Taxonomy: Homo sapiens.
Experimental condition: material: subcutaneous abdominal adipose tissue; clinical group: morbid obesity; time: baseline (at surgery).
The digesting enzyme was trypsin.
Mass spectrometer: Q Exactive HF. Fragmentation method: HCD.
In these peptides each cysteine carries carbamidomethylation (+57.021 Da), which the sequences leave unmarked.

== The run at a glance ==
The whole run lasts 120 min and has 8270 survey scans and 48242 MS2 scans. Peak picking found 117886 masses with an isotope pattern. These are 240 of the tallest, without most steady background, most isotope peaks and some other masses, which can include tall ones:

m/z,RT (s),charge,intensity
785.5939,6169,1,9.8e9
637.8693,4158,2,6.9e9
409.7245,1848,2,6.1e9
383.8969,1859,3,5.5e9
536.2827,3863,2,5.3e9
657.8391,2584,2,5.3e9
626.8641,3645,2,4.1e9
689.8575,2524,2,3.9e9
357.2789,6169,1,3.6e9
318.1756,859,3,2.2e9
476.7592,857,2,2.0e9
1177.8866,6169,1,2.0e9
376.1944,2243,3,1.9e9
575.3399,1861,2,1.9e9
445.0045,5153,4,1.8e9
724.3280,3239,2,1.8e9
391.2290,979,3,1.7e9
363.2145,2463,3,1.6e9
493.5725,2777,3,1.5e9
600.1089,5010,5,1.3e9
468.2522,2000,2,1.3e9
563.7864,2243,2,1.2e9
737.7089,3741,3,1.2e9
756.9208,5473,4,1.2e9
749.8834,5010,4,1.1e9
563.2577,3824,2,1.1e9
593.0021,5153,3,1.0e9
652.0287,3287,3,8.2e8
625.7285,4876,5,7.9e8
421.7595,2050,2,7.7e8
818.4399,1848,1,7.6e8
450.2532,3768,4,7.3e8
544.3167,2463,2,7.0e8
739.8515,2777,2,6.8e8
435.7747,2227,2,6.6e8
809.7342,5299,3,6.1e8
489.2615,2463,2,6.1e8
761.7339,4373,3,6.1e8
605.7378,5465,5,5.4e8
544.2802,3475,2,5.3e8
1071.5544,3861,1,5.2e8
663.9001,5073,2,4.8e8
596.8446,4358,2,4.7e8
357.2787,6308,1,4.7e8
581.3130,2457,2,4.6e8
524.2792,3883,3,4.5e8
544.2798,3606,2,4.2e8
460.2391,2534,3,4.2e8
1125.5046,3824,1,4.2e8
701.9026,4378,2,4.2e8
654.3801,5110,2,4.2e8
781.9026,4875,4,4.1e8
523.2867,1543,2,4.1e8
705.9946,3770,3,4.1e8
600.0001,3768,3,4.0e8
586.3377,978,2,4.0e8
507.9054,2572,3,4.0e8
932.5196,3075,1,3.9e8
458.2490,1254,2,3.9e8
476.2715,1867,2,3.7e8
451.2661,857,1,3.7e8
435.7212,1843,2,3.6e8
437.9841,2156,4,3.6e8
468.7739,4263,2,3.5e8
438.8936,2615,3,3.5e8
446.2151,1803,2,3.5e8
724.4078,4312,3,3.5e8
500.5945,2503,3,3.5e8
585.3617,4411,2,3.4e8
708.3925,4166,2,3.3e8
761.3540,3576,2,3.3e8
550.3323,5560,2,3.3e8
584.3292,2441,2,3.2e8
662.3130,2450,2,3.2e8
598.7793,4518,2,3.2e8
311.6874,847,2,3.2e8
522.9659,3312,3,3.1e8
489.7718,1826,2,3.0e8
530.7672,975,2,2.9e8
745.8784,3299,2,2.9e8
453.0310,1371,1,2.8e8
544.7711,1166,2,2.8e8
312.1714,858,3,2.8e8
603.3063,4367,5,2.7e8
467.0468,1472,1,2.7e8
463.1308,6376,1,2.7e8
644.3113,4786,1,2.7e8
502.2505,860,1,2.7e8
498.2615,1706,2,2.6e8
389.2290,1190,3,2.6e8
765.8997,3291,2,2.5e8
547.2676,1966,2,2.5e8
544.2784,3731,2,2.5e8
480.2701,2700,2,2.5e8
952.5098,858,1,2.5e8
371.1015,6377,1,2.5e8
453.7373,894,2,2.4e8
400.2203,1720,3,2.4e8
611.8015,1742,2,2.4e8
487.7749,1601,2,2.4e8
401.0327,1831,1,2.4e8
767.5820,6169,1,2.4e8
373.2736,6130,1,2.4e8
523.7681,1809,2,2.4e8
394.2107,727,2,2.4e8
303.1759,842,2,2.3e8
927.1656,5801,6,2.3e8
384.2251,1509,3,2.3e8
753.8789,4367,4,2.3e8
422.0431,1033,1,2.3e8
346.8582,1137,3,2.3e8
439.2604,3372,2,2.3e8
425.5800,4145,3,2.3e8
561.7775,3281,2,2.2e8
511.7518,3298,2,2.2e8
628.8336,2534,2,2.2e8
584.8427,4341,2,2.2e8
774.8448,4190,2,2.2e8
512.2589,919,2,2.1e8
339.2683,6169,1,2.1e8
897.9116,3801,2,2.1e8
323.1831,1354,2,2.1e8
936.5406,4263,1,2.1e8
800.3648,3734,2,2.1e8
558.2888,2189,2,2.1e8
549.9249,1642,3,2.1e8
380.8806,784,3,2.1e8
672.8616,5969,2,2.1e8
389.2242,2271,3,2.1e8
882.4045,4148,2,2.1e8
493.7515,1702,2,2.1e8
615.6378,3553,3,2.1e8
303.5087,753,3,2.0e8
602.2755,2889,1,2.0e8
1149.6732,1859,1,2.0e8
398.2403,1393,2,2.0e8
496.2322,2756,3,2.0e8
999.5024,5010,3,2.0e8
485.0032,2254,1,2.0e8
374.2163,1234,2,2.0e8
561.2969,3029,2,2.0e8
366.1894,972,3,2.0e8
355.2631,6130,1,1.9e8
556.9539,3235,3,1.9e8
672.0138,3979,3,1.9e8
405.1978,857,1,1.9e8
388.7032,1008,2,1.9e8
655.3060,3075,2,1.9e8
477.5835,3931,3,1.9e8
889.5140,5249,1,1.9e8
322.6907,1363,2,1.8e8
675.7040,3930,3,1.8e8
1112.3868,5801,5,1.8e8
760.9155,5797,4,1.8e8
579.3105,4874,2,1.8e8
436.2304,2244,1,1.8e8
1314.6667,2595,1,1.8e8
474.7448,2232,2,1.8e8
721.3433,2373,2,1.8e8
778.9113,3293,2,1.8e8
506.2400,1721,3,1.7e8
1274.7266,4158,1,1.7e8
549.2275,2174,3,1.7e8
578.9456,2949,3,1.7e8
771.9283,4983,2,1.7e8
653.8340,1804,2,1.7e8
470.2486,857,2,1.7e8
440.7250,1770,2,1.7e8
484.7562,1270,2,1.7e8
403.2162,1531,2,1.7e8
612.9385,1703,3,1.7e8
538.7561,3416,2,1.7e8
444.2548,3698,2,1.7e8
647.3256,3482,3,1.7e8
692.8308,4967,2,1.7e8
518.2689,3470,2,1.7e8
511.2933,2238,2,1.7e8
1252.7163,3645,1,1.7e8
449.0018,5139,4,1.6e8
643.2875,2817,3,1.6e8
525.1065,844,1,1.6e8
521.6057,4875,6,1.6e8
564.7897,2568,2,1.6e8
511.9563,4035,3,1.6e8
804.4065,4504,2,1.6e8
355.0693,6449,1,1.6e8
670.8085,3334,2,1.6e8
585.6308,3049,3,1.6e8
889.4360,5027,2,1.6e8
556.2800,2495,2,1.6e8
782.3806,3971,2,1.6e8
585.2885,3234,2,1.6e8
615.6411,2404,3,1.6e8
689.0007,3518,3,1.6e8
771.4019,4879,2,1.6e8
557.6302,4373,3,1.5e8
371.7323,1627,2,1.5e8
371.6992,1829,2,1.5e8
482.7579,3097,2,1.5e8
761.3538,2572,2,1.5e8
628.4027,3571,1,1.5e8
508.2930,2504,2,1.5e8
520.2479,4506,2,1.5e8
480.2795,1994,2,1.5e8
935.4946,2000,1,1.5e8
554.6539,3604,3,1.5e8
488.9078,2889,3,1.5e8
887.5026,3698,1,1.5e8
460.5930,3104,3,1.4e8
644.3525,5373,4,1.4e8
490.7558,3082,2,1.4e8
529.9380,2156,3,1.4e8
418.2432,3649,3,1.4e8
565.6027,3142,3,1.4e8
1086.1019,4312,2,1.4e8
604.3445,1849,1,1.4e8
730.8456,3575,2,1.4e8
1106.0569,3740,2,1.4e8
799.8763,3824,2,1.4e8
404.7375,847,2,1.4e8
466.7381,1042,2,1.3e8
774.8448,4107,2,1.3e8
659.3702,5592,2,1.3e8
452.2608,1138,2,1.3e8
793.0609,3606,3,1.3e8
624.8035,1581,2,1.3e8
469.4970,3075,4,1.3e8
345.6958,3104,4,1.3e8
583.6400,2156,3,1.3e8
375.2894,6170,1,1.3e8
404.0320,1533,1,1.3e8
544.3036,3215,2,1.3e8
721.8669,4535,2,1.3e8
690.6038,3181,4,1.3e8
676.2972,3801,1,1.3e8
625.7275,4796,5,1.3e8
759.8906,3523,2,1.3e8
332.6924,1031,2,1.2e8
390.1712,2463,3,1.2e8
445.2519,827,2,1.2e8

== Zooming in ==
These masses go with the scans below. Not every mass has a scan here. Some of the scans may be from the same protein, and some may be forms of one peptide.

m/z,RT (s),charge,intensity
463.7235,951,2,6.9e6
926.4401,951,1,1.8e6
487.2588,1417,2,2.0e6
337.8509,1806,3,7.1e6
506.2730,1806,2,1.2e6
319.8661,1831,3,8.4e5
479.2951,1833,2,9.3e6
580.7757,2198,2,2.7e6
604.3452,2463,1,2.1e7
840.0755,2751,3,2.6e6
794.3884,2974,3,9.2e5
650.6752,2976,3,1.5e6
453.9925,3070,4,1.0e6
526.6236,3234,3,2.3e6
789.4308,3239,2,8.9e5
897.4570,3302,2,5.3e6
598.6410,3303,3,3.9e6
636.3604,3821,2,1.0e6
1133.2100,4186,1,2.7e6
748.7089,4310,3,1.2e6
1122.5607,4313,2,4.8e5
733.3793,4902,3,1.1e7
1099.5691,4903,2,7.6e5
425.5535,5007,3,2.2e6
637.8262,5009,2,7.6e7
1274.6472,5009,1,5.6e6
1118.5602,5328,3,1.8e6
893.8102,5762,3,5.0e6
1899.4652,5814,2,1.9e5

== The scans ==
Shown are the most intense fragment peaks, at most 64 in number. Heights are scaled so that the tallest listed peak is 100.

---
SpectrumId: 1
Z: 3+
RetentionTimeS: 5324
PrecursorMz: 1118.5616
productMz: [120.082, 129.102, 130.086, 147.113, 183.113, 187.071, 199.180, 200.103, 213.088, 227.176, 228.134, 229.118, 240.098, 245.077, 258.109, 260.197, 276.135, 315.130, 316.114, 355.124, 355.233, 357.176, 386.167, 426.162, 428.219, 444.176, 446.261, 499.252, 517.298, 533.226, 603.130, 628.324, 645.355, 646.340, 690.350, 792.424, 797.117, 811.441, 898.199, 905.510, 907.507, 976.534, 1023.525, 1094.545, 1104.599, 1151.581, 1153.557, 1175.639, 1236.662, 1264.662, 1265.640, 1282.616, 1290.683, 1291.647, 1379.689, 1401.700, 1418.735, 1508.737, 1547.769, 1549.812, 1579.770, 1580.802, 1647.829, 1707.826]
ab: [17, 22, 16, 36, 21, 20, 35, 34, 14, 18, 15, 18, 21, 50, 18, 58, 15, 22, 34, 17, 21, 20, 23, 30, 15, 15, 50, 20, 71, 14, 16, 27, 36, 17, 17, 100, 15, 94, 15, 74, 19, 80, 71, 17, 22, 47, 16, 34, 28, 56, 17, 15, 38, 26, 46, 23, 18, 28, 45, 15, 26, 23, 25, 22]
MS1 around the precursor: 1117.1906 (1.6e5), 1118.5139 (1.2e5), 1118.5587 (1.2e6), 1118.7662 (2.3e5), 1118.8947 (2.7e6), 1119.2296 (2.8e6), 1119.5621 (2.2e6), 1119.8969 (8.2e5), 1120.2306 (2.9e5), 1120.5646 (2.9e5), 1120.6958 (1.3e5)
Peak identities: y1 = 147.11, y2 = 260.20, y4 = 446.26, y5 = 517.30, y6 = 645.36, y7 = 792.42, y8 = 905.51, y9 = 976.53, y10 = 1104.60, y11 = 1175.64, y13 = 1418.74, y14 = 1547.77, b2 = 227.18, b3 = 355.23, b7 = 811.44, b9 = 1023.53, b11 = 1151.58, b12 = 1264.66, b13 = 1379.69, b13^2+ = 690.35, b14 = 1508.74, b15 = 1579.77, b16 = 1707.83, y1-H2O = 129.10, y1-NH3 = 130.09, y6-NH3 = 628.32, y13-NH3 = 1401.70, a2 = 199.18, a12 = 1236.66, int DA = 187.07, int QA = 200.10, int DP = 213.09, int QV = 228.13, int ID = 229.12, int EQ-H2O = 240.10, int DE = 245.08, int EQ = 258.11, int FQ = 276.14, int QDA = 315.13, int DEA = 316.11, int QVE = 357.18, int DAQA = 386.17, imm F = 120.08
Candidates, best first:
* LLQANRDPDAGIDEAQVEQDAQALFQAGELK (prob. 99%)
Source protein: Annexin A5 (ANXA5, P08758)

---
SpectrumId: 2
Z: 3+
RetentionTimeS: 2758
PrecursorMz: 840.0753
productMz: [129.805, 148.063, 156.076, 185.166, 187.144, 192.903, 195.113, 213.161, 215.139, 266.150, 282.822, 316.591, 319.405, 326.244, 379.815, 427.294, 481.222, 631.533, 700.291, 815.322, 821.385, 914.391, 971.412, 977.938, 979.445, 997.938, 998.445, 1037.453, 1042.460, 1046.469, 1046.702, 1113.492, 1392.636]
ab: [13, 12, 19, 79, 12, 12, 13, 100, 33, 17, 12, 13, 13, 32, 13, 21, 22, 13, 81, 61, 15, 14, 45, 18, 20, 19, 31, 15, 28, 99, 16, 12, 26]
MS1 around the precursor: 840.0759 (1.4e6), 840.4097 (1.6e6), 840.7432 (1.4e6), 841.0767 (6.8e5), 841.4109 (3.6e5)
Peak identities: y1 = 156.08, y7 = 700.29, y8 = 815.32, y9 = 914.39, y10 = 971.41, y11 = 1042.46, y12 = 1113.49, y23^2+ = 997.94, y24^2+ = 1046.47, b2 = 213.16, b3 = 326.24, b4 = 427.29, y24-H2O^2+ = 1037.45, a2 = 185.17, int LT-CO = 187.14, int PP = 195.11, int LT = 215.14, int PPA = 266.15, y23^2+ M+1 = 998.45
Candidates, best first:
* LVLTPPAGAGPSGETGAAGVDGGCGGRH (prob. 90%)
Source protein: Hormone-sensitive lipase (LIPE, Q05469)

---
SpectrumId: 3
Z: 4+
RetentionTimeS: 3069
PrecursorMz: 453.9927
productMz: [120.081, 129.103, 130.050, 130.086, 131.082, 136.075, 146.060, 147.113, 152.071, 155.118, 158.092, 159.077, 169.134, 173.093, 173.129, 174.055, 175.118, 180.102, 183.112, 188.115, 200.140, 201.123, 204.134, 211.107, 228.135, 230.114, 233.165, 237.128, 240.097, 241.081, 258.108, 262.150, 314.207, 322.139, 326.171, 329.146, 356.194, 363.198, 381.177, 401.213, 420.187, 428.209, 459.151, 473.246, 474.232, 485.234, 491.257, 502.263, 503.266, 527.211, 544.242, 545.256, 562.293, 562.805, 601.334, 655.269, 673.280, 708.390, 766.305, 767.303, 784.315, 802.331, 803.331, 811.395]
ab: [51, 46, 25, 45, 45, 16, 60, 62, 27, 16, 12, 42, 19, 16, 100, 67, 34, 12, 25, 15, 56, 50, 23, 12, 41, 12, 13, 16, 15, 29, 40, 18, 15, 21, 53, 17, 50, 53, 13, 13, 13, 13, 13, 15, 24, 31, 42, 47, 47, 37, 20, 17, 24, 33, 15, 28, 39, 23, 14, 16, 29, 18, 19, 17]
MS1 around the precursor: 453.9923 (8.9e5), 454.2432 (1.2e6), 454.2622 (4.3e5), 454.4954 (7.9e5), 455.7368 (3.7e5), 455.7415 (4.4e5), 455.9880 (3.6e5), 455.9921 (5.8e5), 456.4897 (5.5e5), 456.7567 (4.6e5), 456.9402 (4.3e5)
Peak identities: y1 = 175.12, y2 = 262.15, y3 = 363.20, y4 = 491.26, y5 = 562.29, b2 = 201.12, b3 = 314.21, b10^2+ = 503.27, y1-NH3 = 158.09, y4-H2O = 473.25, y4-NH3 = 474.23, y4-H2O^2+ = 237.13, b2-H2O = 183.11, a2 = 173.13, imm F = 120.08
Candidates, best first:
* SLIVHFHGGGFVAQTSR (prob. 99%)
Source protein: Hormone-sensitive lipase (LIPE, Q05469)

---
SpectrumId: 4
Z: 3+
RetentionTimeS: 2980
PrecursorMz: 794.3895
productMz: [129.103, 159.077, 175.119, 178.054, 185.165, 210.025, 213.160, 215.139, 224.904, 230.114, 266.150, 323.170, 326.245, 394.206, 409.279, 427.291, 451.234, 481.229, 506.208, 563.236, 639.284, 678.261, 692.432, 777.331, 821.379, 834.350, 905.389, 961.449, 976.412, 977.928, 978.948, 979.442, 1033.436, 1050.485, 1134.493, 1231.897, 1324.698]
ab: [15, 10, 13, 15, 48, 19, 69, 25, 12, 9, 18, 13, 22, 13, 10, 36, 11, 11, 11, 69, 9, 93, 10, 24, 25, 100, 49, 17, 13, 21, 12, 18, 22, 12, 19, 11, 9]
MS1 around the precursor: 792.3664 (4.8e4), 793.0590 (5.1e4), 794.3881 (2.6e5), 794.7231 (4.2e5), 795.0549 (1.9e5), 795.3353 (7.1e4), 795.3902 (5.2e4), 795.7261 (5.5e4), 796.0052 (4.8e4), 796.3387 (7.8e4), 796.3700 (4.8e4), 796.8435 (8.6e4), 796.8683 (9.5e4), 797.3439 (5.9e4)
Relative to scan 2, the neutral mass is about 137.06 Da lighter. The peaks in common include scan 2's b2, b3 and b4. Moved by the same mass: scan 2's y7 to 563.24 (y6 here), y8 to 678.26 (y7 here), y9 to 777.33 (y8 here), y10 to 834.35 (y9 here), y11 to 905.39 (y10 here).
Peak identities: y1 = 175.12, y5 = 506.21, y6 = 563.24, y7 = 678.26, y8 = 777.33, y9 = 834.35, y10 = 905.39, y12 = 1033.44, y13 = 1134.49, y23^2+ = 977.93, b2 = 213.16, b3 = 326.25, b4 = 427.29, b7 = 692.43, b4-H2O = 409.28, a2 = 185.17, int TG = 159.08, int LT = 215.14, int TGA = 230.11, int PPA = 266.15, int PPAG = 323.17, int PPAGA = 394.21
Candidates, best first:
* LVLTPPAGAGPSGETGAAGVDGGCGGR (prob. 99%)
Source protein: Hormone-sensitive lipase (LIPE, Q05469)

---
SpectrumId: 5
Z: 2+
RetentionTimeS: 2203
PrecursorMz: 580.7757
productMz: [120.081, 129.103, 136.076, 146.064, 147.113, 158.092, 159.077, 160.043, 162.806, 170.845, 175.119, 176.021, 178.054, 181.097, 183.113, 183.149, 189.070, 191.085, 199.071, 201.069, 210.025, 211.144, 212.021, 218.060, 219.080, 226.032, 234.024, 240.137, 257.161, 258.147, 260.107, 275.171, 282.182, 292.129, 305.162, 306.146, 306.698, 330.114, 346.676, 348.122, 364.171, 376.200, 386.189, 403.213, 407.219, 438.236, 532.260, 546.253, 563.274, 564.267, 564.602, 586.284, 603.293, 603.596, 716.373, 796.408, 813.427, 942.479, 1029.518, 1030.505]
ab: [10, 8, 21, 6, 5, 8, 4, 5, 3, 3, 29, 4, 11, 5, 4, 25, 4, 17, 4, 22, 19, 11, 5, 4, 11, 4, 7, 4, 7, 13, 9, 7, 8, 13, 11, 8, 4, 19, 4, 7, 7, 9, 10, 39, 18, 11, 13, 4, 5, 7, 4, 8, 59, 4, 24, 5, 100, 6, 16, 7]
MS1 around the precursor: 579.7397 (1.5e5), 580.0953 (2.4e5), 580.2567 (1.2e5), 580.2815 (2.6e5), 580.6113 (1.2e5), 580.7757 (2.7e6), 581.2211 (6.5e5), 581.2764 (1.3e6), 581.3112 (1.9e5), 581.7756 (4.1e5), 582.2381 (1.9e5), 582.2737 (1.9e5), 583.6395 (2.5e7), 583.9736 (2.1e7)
Peak identities: y1 = 175.12, y3 = 403.21, y4 = 532.26, y5 = 603.29, y6 = 716.37, y7 = 813.43, y7^2+ = 407.22, y8 = 942.48, y9 = 1029.52, b2 = 219.08, b3 = 348.12, y1-NH3 = 158.09, y3-NH3 = 386.19, y7-NH3 = 796.41, b2-H2O = 201.07, b3-H2O = 330.11, a2 = 191.09, int PI-CO = 183.15, int PI = 211.14, int PIA = 282.18
Candidates, best first:
* MSEPIAEPMR (prob. 99%)
Source protein: Hormone-sensitive lipase (LIPE, Q05469)

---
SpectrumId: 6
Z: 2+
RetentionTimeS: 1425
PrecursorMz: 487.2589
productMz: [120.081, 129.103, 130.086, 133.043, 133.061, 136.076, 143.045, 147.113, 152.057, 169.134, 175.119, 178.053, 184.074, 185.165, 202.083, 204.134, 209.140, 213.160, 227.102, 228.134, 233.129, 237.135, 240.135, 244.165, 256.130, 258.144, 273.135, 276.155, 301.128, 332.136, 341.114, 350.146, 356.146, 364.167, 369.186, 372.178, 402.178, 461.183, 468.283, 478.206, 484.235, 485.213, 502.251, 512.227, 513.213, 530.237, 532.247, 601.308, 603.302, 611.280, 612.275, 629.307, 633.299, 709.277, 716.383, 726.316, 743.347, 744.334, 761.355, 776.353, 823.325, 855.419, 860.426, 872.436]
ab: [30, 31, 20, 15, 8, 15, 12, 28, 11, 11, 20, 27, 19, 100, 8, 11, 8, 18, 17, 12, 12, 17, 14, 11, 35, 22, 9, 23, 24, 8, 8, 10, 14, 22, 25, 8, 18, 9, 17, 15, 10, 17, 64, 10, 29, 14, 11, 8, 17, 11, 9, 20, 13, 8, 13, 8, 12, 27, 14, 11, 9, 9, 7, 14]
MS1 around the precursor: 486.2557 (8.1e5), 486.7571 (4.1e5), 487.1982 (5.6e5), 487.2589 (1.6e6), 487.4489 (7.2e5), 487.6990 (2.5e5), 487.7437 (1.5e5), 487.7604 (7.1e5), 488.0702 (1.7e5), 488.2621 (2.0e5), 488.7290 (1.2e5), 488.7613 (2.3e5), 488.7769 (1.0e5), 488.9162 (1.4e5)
Peak identities: none made
Candidates, best first: no reliable match

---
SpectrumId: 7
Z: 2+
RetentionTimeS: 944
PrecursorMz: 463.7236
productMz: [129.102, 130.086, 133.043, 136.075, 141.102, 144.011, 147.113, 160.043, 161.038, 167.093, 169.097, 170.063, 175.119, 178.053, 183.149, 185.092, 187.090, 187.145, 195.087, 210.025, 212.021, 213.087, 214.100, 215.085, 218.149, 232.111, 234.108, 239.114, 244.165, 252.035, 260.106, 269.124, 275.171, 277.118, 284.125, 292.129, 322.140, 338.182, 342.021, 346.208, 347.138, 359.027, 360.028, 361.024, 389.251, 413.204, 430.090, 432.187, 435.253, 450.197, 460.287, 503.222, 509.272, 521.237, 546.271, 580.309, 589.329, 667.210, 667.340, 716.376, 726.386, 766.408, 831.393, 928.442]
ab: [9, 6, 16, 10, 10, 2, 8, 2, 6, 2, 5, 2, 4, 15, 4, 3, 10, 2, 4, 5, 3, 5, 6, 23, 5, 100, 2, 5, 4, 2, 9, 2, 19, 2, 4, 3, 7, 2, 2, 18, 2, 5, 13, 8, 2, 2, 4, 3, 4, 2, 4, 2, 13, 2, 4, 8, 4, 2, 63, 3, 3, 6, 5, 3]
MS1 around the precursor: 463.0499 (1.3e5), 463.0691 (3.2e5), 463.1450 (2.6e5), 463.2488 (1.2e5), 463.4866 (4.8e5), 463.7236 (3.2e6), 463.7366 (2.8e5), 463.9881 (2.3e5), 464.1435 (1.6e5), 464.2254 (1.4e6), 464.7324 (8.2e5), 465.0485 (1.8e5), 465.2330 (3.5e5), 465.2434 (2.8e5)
Peak identities: y1 = 147.11, y2 = 218.15, y3 = 275.17, y4 = 346.21, y5 = 509.27, y6 = 580.31, y7 = 667.34, y8 = 766.41, b2 = 260.11, b3 = 347.14, y1-H2O = 129.10, y1-NH3 = 130.09, a1 = 133.04, a2 = 232.11, int YAG = 292.13, int SAY = 322.14, imm Y = 136.08
Candidates, best first:
* CVSAYAGAK (prob. 99%)
Source protein: Hormone-sensitive lipase (LIPE, Q05469)

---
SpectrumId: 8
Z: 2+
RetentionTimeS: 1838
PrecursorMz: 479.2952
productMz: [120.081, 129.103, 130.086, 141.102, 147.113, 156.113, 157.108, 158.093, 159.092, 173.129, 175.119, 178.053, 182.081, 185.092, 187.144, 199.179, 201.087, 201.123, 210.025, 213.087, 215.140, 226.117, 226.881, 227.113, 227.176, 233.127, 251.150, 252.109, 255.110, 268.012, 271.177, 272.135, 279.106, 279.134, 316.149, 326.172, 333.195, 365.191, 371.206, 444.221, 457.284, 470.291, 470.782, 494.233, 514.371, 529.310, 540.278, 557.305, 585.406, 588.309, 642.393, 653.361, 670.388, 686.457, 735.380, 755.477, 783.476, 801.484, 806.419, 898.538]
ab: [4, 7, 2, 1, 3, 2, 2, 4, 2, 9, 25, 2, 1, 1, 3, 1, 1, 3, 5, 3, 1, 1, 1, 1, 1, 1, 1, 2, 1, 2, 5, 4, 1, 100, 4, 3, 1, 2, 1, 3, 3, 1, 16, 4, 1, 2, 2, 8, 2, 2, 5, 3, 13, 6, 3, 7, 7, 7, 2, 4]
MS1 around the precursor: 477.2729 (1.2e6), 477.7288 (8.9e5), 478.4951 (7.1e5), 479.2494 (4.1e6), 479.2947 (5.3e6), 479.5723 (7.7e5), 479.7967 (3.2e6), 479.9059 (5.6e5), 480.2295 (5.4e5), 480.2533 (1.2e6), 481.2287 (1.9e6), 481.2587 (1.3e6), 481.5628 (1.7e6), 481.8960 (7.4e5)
Peak identities: y1 = 175.12, y4 = 514.37, y5 = 585.41, y6 = 686.46, y7 = 801.48, b2 = 272.14, b4 = 444.22, b5 = 557.31, b6 = 670.39, b7 = 783.48, y1-H2O = 157.11, y1-NH3 = 158.09, y2-NH3 = 271.18, b2-NH3 = 255.11, b5-NH3 = 540.28, b6-NH3 = 653.36, a5 = 529.31, a6 = 642.39, a7 = 755.48, p-H2O^2+ = 470.29, p-NH3^2+ = 470.78
Candidates, best first:
* RDTALLLR (prob. 99%)
Source protein: Hormone-sensitive lipase (LIPE, Q05469)

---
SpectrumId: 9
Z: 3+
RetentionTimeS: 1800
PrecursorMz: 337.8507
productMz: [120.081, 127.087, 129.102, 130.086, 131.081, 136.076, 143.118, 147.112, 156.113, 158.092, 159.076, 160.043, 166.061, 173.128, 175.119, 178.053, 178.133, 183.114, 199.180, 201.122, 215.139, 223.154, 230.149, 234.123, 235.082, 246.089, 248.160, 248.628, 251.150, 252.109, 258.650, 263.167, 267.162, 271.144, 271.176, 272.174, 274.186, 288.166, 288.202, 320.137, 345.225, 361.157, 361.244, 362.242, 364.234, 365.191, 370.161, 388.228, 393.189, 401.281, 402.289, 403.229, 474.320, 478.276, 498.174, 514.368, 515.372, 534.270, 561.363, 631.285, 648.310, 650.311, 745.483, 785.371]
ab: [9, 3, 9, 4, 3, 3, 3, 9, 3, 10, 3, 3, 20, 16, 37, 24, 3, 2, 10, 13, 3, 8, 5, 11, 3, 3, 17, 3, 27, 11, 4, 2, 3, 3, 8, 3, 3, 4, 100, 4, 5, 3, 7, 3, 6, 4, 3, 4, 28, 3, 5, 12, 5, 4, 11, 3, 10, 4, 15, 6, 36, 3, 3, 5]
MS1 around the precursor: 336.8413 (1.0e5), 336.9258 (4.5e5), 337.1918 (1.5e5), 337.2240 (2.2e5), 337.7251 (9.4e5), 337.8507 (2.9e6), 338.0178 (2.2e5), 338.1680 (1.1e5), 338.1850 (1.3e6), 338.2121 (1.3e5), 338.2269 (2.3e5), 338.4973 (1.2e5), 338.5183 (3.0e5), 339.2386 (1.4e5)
Peak identities: y1 = 175.12, y2 = 288.20, y3 = 403.23, y4 = 534.27, y5 = 648.31, y6 = 785.37, y6^2+ = 393.19, b3 = 364.23, b4 = 478.28, y1-NH3 = 158.09, y2-NH3 = 271.18, y5-NH3 = 631.29, a2 = 199.18, int IH-CO = 223.15, int NM = 246.09, int IH = 251.15, int HN = 252.11, int IHN = 365.19, int HNMD = 498.17
Candidates, best first:
* LIHNMDLR (prob. 99%)
Source protein: Hormone-sensitive lipase (LIPE, Q05469)

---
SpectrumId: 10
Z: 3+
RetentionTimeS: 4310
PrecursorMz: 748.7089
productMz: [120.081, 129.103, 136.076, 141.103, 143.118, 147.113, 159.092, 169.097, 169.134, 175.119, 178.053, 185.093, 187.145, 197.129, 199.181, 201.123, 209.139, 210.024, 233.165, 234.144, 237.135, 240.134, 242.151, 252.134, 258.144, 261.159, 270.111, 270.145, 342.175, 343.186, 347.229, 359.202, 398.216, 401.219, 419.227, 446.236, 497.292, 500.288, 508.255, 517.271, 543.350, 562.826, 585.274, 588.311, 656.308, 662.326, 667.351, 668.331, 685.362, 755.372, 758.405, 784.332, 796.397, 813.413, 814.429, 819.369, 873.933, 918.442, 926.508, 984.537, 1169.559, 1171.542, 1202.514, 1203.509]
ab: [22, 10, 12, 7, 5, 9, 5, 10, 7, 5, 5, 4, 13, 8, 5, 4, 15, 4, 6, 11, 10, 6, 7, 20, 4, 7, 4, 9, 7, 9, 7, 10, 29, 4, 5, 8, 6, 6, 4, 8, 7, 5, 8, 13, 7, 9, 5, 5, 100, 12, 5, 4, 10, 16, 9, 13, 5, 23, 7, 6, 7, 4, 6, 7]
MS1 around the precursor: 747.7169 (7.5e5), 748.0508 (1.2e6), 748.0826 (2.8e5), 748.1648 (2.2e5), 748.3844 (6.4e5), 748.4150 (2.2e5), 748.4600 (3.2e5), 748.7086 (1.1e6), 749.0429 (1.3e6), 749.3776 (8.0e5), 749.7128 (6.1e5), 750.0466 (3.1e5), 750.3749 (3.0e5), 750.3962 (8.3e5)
Peak identities: y1 = 175.12, y3 = 359.20, y4 = 446.24, y5 = 517.27, y6 = 588.31, y7 = 685.36, y7^2+ = 343.19, y8 = 813.41, y9 = 926.51, b2 = 197.13, b8 = 755.37, b9 = 918.44, y3-NH3 = 342.18, y7-H2O = 667.35, y7-NH3 = 668.33, y8-NH3 = 796.40, y8-H2O^2+ = 398.22, b12-H2O = 1169.56, a2 = 169.13, int PA-CO = 141.10, int PA = 169.10, int SP = 185.09, int PAA = 240.13, int LQ = 242.15, int PAT-H2O = 252.13, int PDG = 270.11, int PAT = 270.15, int PDGIMA = 585.27, imm Y = 136.08
Candidates, best first:
* VPDGIMAAYPATMLQPAASPSR (prob. 99%)
Source protein: Hormone-sensitive lipase (LIPE, Q05469)

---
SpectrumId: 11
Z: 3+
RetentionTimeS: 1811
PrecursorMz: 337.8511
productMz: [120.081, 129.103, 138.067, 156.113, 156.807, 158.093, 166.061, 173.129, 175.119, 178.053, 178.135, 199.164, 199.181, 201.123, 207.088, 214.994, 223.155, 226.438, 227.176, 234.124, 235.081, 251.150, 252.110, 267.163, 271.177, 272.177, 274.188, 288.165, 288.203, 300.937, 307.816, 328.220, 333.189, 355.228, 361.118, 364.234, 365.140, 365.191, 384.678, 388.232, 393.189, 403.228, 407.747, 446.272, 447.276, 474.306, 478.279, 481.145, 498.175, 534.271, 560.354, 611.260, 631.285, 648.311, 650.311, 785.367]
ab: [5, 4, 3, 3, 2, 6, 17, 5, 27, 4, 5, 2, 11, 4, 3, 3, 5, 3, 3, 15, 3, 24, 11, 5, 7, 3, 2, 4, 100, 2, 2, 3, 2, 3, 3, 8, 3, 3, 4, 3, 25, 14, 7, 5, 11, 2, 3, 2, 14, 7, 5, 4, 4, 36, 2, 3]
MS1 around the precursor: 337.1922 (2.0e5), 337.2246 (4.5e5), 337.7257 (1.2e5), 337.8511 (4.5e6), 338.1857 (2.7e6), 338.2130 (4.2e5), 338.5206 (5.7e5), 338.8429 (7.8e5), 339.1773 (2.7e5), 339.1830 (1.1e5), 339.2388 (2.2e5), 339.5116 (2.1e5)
The same precursor as scan 9 and at about the same time. Recurring here: that scan's b4, y1, y2, y3, y4, y5, y6 and y6^2+.
Peak identities: y1 = 175.12, y2 = 288.20, y3 = 403.23, y4 = 534.27, y5 = 648.31, y6 = 785.37, y6^2+ = 393.19, b2 = 227.18, b3 = 364.23, b4 = 478.28, y1-NH3 = 158.09, y2-NH3 = 271.18, y5-NH3 = 631.29, y6-NH3^2+ = 384.68, a2 = 199.18, int IH-CO = 223.16, int IH = 251.15, int HN = 252.11, int NMD = 361.12, int IHN = 365.19, int HNMD = 498.18
Candidates, best first:
* LIHNMDLR (prob. 99%)
Source protein: Hormone-sensitive lipase (LIPE, Q05469)

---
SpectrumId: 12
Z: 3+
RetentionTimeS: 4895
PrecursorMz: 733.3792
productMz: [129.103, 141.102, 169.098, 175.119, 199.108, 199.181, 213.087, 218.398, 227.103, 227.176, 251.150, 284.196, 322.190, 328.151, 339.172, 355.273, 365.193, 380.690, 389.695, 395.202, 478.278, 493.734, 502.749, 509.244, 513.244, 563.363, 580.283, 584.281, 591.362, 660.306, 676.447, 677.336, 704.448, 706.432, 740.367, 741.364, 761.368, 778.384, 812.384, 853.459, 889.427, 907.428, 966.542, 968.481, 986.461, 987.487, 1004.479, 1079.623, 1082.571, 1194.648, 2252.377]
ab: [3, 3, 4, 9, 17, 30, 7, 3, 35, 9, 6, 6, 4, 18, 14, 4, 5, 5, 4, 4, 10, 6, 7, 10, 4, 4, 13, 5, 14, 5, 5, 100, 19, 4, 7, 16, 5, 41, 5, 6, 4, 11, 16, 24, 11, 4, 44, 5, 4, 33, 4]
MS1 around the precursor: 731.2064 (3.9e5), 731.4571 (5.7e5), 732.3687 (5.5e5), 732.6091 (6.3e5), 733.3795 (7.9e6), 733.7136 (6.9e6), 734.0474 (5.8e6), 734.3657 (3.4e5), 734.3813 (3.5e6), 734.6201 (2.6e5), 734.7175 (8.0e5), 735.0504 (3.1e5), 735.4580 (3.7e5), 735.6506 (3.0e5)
Peak identities: y1 = 175.12, y3 = 395.20, y4 = 509.24, y5 = 580.28, y6 = 677.34, y6^2+ = 339.17, y7 = 778.38, y7^2+ = 389.70, y8 = 907.43, y9 = 1004.48, y9^2+ = 502.75, b2 = 227.18, b3 = 284.20, b6 = 591.36, b7 = 704.45, b9 = 966.54, b10 = 1079.62, b11 = 1194.65, y6-NH3 = 660.31, y7-H2O^2+ = 380.69, y9-H2O = 986.46, y9-H2O^2+ = 493.73, a2 = 199.18, a6 = 563.36, a7 = 676.45, int PA-CO = 141.10, int PA = 169.10, int TP = 199.11, int DP = 213.09, int PE = 227.10, int HL = 251.15, int AHL = 322.19, int PET = 328.15, int GVAH = 365.19, int HLFD = 513.24
Candidates, best first:
* LLGVAHLFDLDPETPANGYR (prob. 99%)
Source protein: Hormone-sensitive lipase (LIPE, Q05469)

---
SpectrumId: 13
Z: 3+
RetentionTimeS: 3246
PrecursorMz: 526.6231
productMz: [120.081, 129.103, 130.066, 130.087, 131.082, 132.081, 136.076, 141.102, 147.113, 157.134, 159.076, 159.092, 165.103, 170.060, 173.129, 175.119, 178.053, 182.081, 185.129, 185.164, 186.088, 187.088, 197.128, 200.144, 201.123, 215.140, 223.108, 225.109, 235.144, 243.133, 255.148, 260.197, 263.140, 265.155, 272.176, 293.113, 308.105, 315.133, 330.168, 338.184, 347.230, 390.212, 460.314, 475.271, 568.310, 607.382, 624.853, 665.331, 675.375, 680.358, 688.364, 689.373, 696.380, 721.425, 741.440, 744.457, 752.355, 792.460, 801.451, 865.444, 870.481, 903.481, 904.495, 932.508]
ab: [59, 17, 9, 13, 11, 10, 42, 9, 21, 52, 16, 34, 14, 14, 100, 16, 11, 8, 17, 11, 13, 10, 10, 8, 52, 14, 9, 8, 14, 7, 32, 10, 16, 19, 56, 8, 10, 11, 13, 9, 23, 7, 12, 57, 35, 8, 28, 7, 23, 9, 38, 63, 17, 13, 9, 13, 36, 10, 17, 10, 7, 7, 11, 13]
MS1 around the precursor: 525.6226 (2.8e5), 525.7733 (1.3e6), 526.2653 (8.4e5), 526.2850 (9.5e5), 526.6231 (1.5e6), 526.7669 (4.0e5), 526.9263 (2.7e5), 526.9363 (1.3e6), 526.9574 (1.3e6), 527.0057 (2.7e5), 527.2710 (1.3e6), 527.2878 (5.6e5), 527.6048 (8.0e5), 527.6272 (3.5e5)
Peak identities: y1 = 175.12, y6 = 696.38, y8^2+ = 475.27, y9^2+ = 568.31, y10^2+ = 624.85, y11^2+ = 689.37, b2 = 201.12, b3 = 330.17, y2-NH3 = 255.15, y8-NH3 = 932.51, a2 = 173.13, int LE-CO = 215.14, int LE = 243.13, imm W = 159.09
Candidates, best first:
* SLELWPRPQQAPR (prob. 99%)
Source protein: Hormone-sensitive lipase (LIPE, Q05469)
Another precursor seems to contribute: AIANECQANFISIK, charge 3, m/z 526.94; its peaks: y1 = 147.11, b2 = 185.13, y2 = 260.20, y3 = 347.23, y4 = 460.31, y5 = 607.38, y6 = 721.43, y7 = 792.46

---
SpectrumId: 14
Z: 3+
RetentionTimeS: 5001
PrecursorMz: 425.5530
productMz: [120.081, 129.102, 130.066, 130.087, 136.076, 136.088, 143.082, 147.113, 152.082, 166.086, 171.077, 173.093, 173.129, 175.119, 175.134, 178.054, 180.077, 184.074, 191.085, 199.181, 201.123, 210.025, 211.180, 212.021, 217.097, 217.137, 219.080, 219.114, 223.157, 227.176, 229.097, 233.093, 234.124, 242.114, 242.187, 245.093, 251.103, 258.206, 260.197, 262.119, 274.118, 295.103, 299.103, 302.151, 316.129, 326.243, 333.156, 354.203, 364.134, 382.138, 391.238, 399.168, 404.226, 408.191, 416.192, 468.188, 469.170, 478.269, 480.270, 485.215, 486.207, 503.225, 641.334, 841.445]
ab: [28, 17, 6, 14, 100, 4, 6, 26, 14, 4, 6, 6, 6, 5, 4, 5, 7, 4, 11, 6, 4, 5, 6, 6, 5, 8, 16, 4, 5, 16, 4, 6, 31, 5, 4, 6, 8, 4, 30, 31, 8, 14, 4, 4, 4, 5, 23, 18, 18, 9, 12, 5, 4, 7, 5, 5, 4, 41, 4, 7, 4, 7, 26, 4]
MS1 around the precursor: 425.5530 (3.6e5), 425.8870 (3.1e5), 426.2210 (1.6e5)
Peak identities: y1 = 147.11, y2 = 260.20, y3 = 391.24, y4 = 478.27, y5 = 641.33, y7 = 841.45, b2 = 262.12, b3 = 333.16, y1-H2O = 129.10, y1-NH3 = 130.09, y2-H2O = 242.19, b2-NH3 = 245.09, b3-NH3 = 316.13, b4-H2O = 416.19, b5-H2O = 503.23, a2 = 234.12, int AT = 173.09, int SL-CO = 173.13, int SM-CO = 191.09, int SL = 201.12, int SM = 219.08, int FA = 219.11, int YS-H2O = 233.09, int YS = 251.10, imm F = 120.08, imm Y = 136.08
Candidates, best first:
* NFATSLYSMIK (prob. 99%)
Source protein: Annexin A5 (ANXA5, P08758)

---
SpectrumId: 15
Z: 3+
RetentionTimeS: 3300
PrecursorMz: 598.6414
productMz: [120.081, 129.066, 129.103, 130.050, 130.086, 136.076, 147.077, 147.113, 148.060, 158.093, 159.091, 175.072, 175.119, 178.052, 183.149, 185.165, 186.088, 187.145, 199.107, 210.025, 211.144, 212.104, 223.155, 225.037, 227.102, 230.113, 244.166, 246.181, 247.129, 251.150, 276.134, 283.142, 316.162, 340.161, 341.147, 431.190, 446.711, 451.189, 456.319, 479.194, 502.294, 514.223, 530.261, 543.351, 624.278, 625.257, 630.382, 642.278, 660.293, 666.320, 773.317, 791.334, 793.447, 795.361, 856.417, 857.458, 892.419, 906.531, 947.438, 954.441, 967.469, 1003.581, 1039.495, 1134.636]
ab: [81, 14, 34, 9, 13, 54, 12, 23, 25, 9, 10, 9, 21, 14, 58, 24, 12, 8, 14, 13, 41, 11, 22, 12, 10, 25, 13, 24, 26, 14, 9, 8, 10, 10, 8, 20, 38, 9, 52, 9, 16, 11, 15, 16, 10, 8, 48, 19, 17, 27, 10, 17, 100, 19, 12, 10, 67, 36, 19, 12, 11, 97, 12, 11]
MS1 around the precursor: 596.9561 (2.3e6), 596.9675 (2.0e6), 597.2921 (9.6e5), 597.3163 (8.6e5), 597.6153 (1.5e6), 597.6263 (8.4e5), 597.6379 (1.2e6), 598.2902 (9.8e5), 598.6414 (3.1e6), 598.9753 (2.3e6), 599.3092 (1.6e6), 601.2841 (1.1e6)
Peak identities: y1 = 147.11, y2 = 246.18, y4 = 456.32, y5 = 543.35, y6 = 630.38, y7 = 793.45, y8 = 906.53, y9 = 1003.58, y9^2+ = 502.29, y10 = 1134.64, b2 = 175.07, b5 = 431.19, b7 = 660.29, b8 = 791.33, y1-H2O = 129.10, y1-NH3 = 130.09, b6-H2O = 514.22, b7-H2O = 642.28, b8-H2O = 773.32, a2 = 147.08, int GA = 129.07, int QG-CO = 158.09, int PL-CO = 183.15, int QG = 186.09, int PL = 211.14, int TQ-H2O = 212.10, int TQ = 230.11, imm Y = 136.08
Candidates, best first:
* SSQGATQMPLYSSPIVK (prob. 99%)
Source protein: Hormone-sensitive lipase (LIPE, Q05469)

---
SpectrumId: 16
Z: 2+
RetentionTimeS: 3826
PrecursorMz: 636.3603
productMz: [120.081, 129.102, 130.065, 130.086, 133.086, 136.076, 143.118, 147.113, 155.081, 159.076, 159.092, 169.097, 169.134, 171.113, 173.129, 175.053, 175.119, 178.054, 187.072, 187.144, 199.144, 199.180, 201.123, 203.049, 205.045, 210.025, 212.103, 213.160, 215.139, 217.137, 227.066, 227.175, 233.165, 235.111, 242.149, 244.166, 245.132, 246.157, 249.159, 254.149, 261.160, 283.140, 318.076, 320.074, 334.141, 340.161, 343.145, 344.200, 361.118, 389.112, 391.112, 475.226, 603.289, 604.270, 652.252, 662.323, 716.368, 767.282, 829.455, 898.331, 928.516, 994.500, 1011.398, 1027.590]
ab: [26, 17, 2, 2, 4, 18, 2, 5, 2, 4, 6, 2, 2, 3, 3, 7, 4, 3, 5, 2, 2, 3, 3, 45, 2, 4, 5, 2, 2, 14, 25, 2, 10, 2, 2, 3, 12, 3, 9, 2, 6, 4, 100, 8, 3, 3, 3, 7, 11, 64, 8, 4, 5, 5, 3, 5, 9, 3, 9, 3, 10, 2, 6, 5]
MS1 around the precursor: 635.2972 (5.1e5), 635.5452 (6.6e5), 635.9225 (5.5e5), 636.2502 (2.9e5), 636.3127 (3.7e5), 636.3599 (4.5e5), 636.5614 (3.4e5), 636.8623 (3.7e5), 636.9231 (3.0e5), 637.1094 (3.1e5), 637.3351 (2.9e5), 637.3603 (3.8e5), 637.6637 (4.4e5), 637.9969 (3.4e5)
Peak identities: y4 = 475.23, y5 = 603.29, y6 = 716.37, y7 = 829.46, y8 = 928.52, y9 = 1027.59, b2 = 245.13, b3 = 344.20, a2 = 217.14
Candidates, best first:
* MLVVLLQANRD (prob. 90%)
Source protein: Annexin A5 (ANXA5, P08758)

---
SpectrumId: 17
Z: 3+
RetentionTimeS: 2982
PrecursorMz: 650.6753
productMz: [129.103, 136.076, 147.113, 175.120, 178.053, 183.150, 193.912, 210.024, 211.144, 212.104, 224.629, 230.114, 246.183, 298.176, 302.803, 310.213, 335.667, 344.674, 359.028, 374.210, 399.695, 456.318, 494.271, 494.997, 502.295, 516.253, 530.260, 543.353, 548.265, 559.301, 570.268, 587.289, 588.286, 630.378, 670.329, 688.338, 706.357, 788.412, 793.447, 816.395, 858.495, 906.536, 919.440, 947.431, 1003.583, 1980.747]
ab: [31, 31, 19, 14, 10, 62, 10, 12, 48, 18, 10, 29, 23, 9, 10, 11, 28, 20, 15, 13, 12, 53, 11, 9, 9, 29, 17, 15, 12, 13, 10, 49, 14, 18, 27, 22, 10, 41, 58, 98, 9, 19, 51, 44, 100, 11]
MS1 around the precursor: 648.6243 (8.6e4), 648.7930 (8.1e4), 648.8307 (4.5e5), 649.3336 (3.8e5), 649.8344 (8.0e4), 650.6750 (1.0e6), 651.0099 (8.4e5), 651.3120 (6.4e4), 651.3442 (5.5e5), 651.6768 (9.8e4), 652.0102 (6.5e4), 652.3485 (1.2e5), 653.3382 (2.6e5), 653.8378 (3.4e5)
Relative to scan 15, this peptide measures about 156.10 Da heavier. Recurring here: scan 15's y2, y4, y5, y6, y7, y8, y9 and y9^2+. Moved by the same mass: that scan's b5 to 587.29 (b6 here), b7 to 816.40 (b8 here), b8 to 947.43 (b9 here).
Peak identities: y1 = 147.11, y2 = 246.18, y4 = 456.32, y5 = 543.35, y6 = 630.38, y7 = 793.45, y8 = 906.54, y9 = 1003.58, y9^2+ = 502.30, b5 = 516.25, b6 = 587.29, b7 = 688.34, b7^2+ = 344.67, b8 = 816.40, b9 = 947.43, y1-H2O = 129.10, y10-NH3^2+ = 559.30, b6-NH3 = 570.27, b7-H2O = 670.33, b7-H2O^2+ = 335.67, b8-H2O^2+ = 399.70, a9 = 919.44, int PL-CO = 183.15, int PL = 211.14, int TQ-H2O = 212.10, int TQ = 230.11, int SPI = 298.18, int PIV = 310.21, int PLY = 374.21, imm Y = 136.08
Candidates, best first:
* RSSQGATQMPLYSSPIVK (prob. 99%)
Source protein: Hormone-sensitive lipase (LIPE, Q05469)

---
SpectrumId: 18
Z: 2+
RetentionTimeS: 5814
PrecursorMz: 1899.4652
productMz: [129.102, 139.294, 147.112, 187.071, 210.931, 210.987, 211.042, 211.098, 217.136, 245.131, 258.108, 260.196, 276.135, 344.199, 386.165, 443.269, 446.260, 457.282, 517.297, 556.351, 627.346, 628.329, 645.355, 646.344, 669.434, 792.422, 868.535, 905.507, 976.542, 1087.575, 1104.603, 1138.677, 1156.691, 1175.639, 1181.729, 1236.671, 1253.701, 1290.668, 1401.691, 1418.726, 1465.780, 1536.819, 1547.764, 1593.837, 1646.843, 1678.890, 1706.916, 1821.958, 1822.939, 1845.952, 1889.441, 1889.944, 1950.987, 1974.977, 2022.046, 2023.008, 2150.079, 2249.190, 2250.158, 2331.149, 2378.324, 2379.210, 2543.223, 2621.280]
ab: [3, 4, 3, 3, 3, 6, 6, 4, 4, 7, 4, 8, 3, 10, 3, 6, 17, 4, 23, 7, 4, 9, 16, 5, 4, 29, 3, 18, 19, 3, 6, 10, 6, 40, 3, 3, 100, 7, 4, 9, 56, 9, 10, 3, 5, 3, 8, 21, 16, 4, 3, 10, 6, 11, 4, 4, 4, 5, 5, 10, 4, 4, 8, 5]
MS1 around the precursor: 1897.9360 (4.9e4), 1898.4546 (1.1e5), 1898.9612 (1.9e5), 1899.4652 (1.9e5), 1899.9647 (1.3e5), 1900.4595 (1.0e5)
Peak identities: y1 = 147.11, y2 = 260.20, y4 = 446.26, y5 = 517.30, y6 = 645.36, y7 = 792.42, y8 = 905.51, y9 = 976.54, y10 = 1104.60, y11 = 1175.64, y12 = 1290.67, y13 = 1418.73, y14 = 1547.76, y15 = 1646.84, y18 = 1974.98, y22 = 2331.15, y24 = 2543.22, b2 = 245.13, b3 = 344.20, b4 = 443.27, b5 = 556.35, b6 = 669.43, b8 = 868.54, b10 = 1138.68, b11 = 1253.70, b13 = 1465.78, b14 = 1536.82, b15 = 1593.84, b16 = 1706.92, b17 = 1821.96, b18 = 1950.99, b20 = 2150.08, b24 = 2621.28, y1-H2O = 129.10, y6-H2O = 627.35, y6-NH3 = 628.33, y10-NH3 = 1087.58, y13-NH3 = 1401.69, b11-NH3 = 1236.67, a2 = 217.14, p-H2O^2+ = 1889.44, p-NH3^2+ = 1889.94, int DA = 187.07, int EQ = 258.11, int FQ = 276.14, int DAQA = 386.17
Candidates, best first:
* MLVVLLQANRDPDAGIDEAQVEQDAQALFQAGELK with an M+2 precursor (prob. 99%)
Source protein: Annexin A5 (ANXA5, P08758)

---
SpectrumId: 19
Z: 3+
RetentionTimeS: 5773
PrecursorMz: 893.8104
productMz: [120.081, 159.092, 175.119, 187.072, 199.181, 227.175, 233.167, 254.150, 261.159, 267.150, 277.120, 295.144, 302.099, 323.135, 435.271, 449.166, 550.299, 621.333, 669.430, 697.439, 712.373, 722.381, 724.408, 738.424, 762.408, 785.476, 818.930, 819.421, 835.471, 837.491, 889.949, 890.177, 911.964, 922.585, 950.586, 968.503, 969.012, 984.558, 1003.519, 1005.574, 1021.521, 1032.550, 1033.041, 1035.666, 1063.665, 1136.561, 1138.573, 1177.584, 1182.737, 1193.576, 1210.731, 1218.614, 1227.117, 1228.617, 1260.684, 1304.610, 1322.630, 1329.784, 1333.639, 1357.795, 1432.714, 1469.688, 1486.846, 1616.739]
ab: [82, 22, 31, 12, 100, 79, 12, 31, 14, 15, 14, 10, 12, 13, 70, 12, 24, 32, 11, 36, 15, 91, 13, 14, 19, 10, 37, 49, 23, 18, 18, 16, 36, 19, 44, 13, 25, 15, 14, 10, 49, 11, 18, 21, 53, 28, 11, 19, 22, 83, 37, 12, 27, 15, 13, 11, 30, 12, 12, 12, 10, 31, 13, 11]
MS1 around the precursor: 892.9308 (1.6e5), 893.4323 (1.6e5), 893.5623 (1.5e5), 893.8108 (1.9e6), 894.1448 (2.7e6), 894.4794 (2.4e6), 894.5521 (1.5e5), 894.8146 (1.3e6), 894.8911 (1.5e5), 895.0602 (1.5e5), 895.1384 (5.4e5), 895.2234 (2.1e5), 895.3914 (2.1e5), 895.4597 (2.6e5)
Peak identities: y1 = 175.12, y3 = 435.27, y4 = 550.30, y5 = 621.33, y6 = 722.38, y7 = 835.47, y9 = 1021.52, y10 = 1136.56, y11 = 1193.58, y12 = 1322.63, y13 = 1469.69, y14 = 1616.74, y21^2+ = 1177.58, y22^2+ = 1227.12, b2 = 227.18, b6 = 697.44, b9 = 950.59, b10 = 1063.67, b11 = 1210.73, b12 = 1357.80, b13 = 1486.85, y9-H2O = 1003.52, y12-H2O = 1304.61, y22-NH3^2+ = 1218.61, a2 = 199.18, a9 = 922.59, a10 = 1035.67, a11 = 1182.74, int EG = 187.07, int LF-CO = 233.17, int PGV = 254.15, int LF = 261.16, int FF-CO = 267.15, int FE = 277.12, int FF = 295.14, int EGD = 302.10, int FEGD = 449.17, imm F = 120.08
Candidates, best first:
* LLVTNRPGVLFFEGDEGLTADFLR (prob. 99%)
Source protein: Hormone-sensitive lipase (LIPE, Q05469)

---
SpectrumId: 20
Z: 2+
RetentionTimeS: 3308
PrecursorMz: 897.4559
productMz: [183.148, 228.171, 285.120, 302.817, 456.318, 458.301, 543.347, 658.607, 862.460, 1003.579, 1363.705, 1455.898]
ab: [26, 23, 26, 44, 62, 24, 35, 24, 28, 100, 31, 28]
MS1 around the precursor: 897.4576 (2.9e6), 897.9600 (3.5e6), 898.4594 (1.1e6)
The same neutral mass as scan 15, in a different charge state and at about the same time. Shared peaks include that scan's y4, y5 and y9.
Peak identities: y4 = 456.32, y5 = 543.35, y9 = 1003.58, y12 = 1363.71, y2-H2O = 228.17, b3-H2O = 285.12
Candidates, best first:
* SSQGATQMPLYSSPIVK (prob. 90%)
Source protein: Hormone-sensitive lipase (LIPE, Q05469)

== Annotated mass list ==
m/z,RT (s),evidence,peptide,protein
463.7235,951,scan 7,CVSAYAGAK,LIPE
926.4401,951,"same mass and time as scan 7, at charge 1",CVSAYAGAK,LIPE
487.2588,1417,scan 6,no label,-
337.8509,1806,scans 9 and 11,LIHNMDLR,LIPE
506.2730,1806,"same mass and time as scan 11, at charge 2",LIHNMDLR,LIPE
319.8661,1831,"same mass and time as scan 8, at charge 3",RDTALLLR,LIPE
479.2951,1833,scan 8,RDTALLLR,LIPE
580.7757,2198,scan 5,MSEPIAEPMR,LIPE
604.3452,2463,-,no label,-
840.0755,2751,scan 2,LVLTPPAGAGPSGETGAAGVDGGCGGRH,LIPE
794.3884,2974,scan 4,LVLTPPAGAGPSGETGAAGVDGGCGGR,LIPE
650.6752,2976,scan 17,RSSQGATQMPLYSSPIVK,LIPE
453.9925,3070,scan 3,SLIVHFHGGGFVAQTSR,LIPE
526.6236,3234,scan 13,SLELWPRPQQAPR,LIPE
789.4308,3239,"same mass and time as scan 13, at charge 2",SLELWPRPQQAPR,LIPE
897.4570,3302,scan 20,SSQGATQMPLYSSPIVK,LIPE
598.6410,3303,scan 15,SSQGATQMPLYSSPIVK,LIPE
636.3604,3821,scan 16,MLVVLLQANRD,ANXA5
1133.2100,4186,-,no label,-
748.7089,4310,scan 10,VPDGIMAAYPATMLQPAASPSR,LIPE
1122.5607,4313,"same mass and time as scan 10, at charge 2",VPDGIMAAYPATMLQPAASPSR,LIPE
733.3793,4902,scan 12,LLGVAHLFDLDPETPANGYR,LIPE
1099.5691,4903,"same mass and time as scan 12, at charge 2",LLGVAHLFDLDPETPANGYR,LIPE
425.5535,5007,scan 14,NFATSLYSMIK,ANXA5
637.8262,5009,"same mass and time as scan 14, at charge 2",NFATSLYSMIK,ANXA5
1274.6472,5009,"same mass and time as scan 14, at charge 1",NFATSLYSMIK,ANXA5
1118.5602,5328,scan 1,LLQANRDPDAGIDEAQVEQDAQALFQAGELK,ANXA5
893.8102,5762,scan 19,LLVTNRPGVLFFEGDEGLTADFLR,LIPE
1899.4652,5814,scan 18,MLVVLLQANRDPDAGIDEAQVEQDAQALFQAGELK with an M+2 precursor,ANXA5

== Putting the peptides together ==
- Scans 1, 14, 16 and 18: 4 peptides of Annexin A5 (ANXA5, P08758). These scans cover residues 152-186 and 291-301 of its 320 residues.
- Scans 2, 3, 4, 5, 7, 8, 9, 10, 11, 12, 13, 15, 17, 19 and 20: 13 peptides of Hormone-sensitive lipase (LIPE, Q05469). These scans cover residues 298-305, 355-374, 432-455, 630-642, 645-661, 745-766, 783-791, 811-818, 842-851, 949-966 and 1049-1076 of its 1076 residues.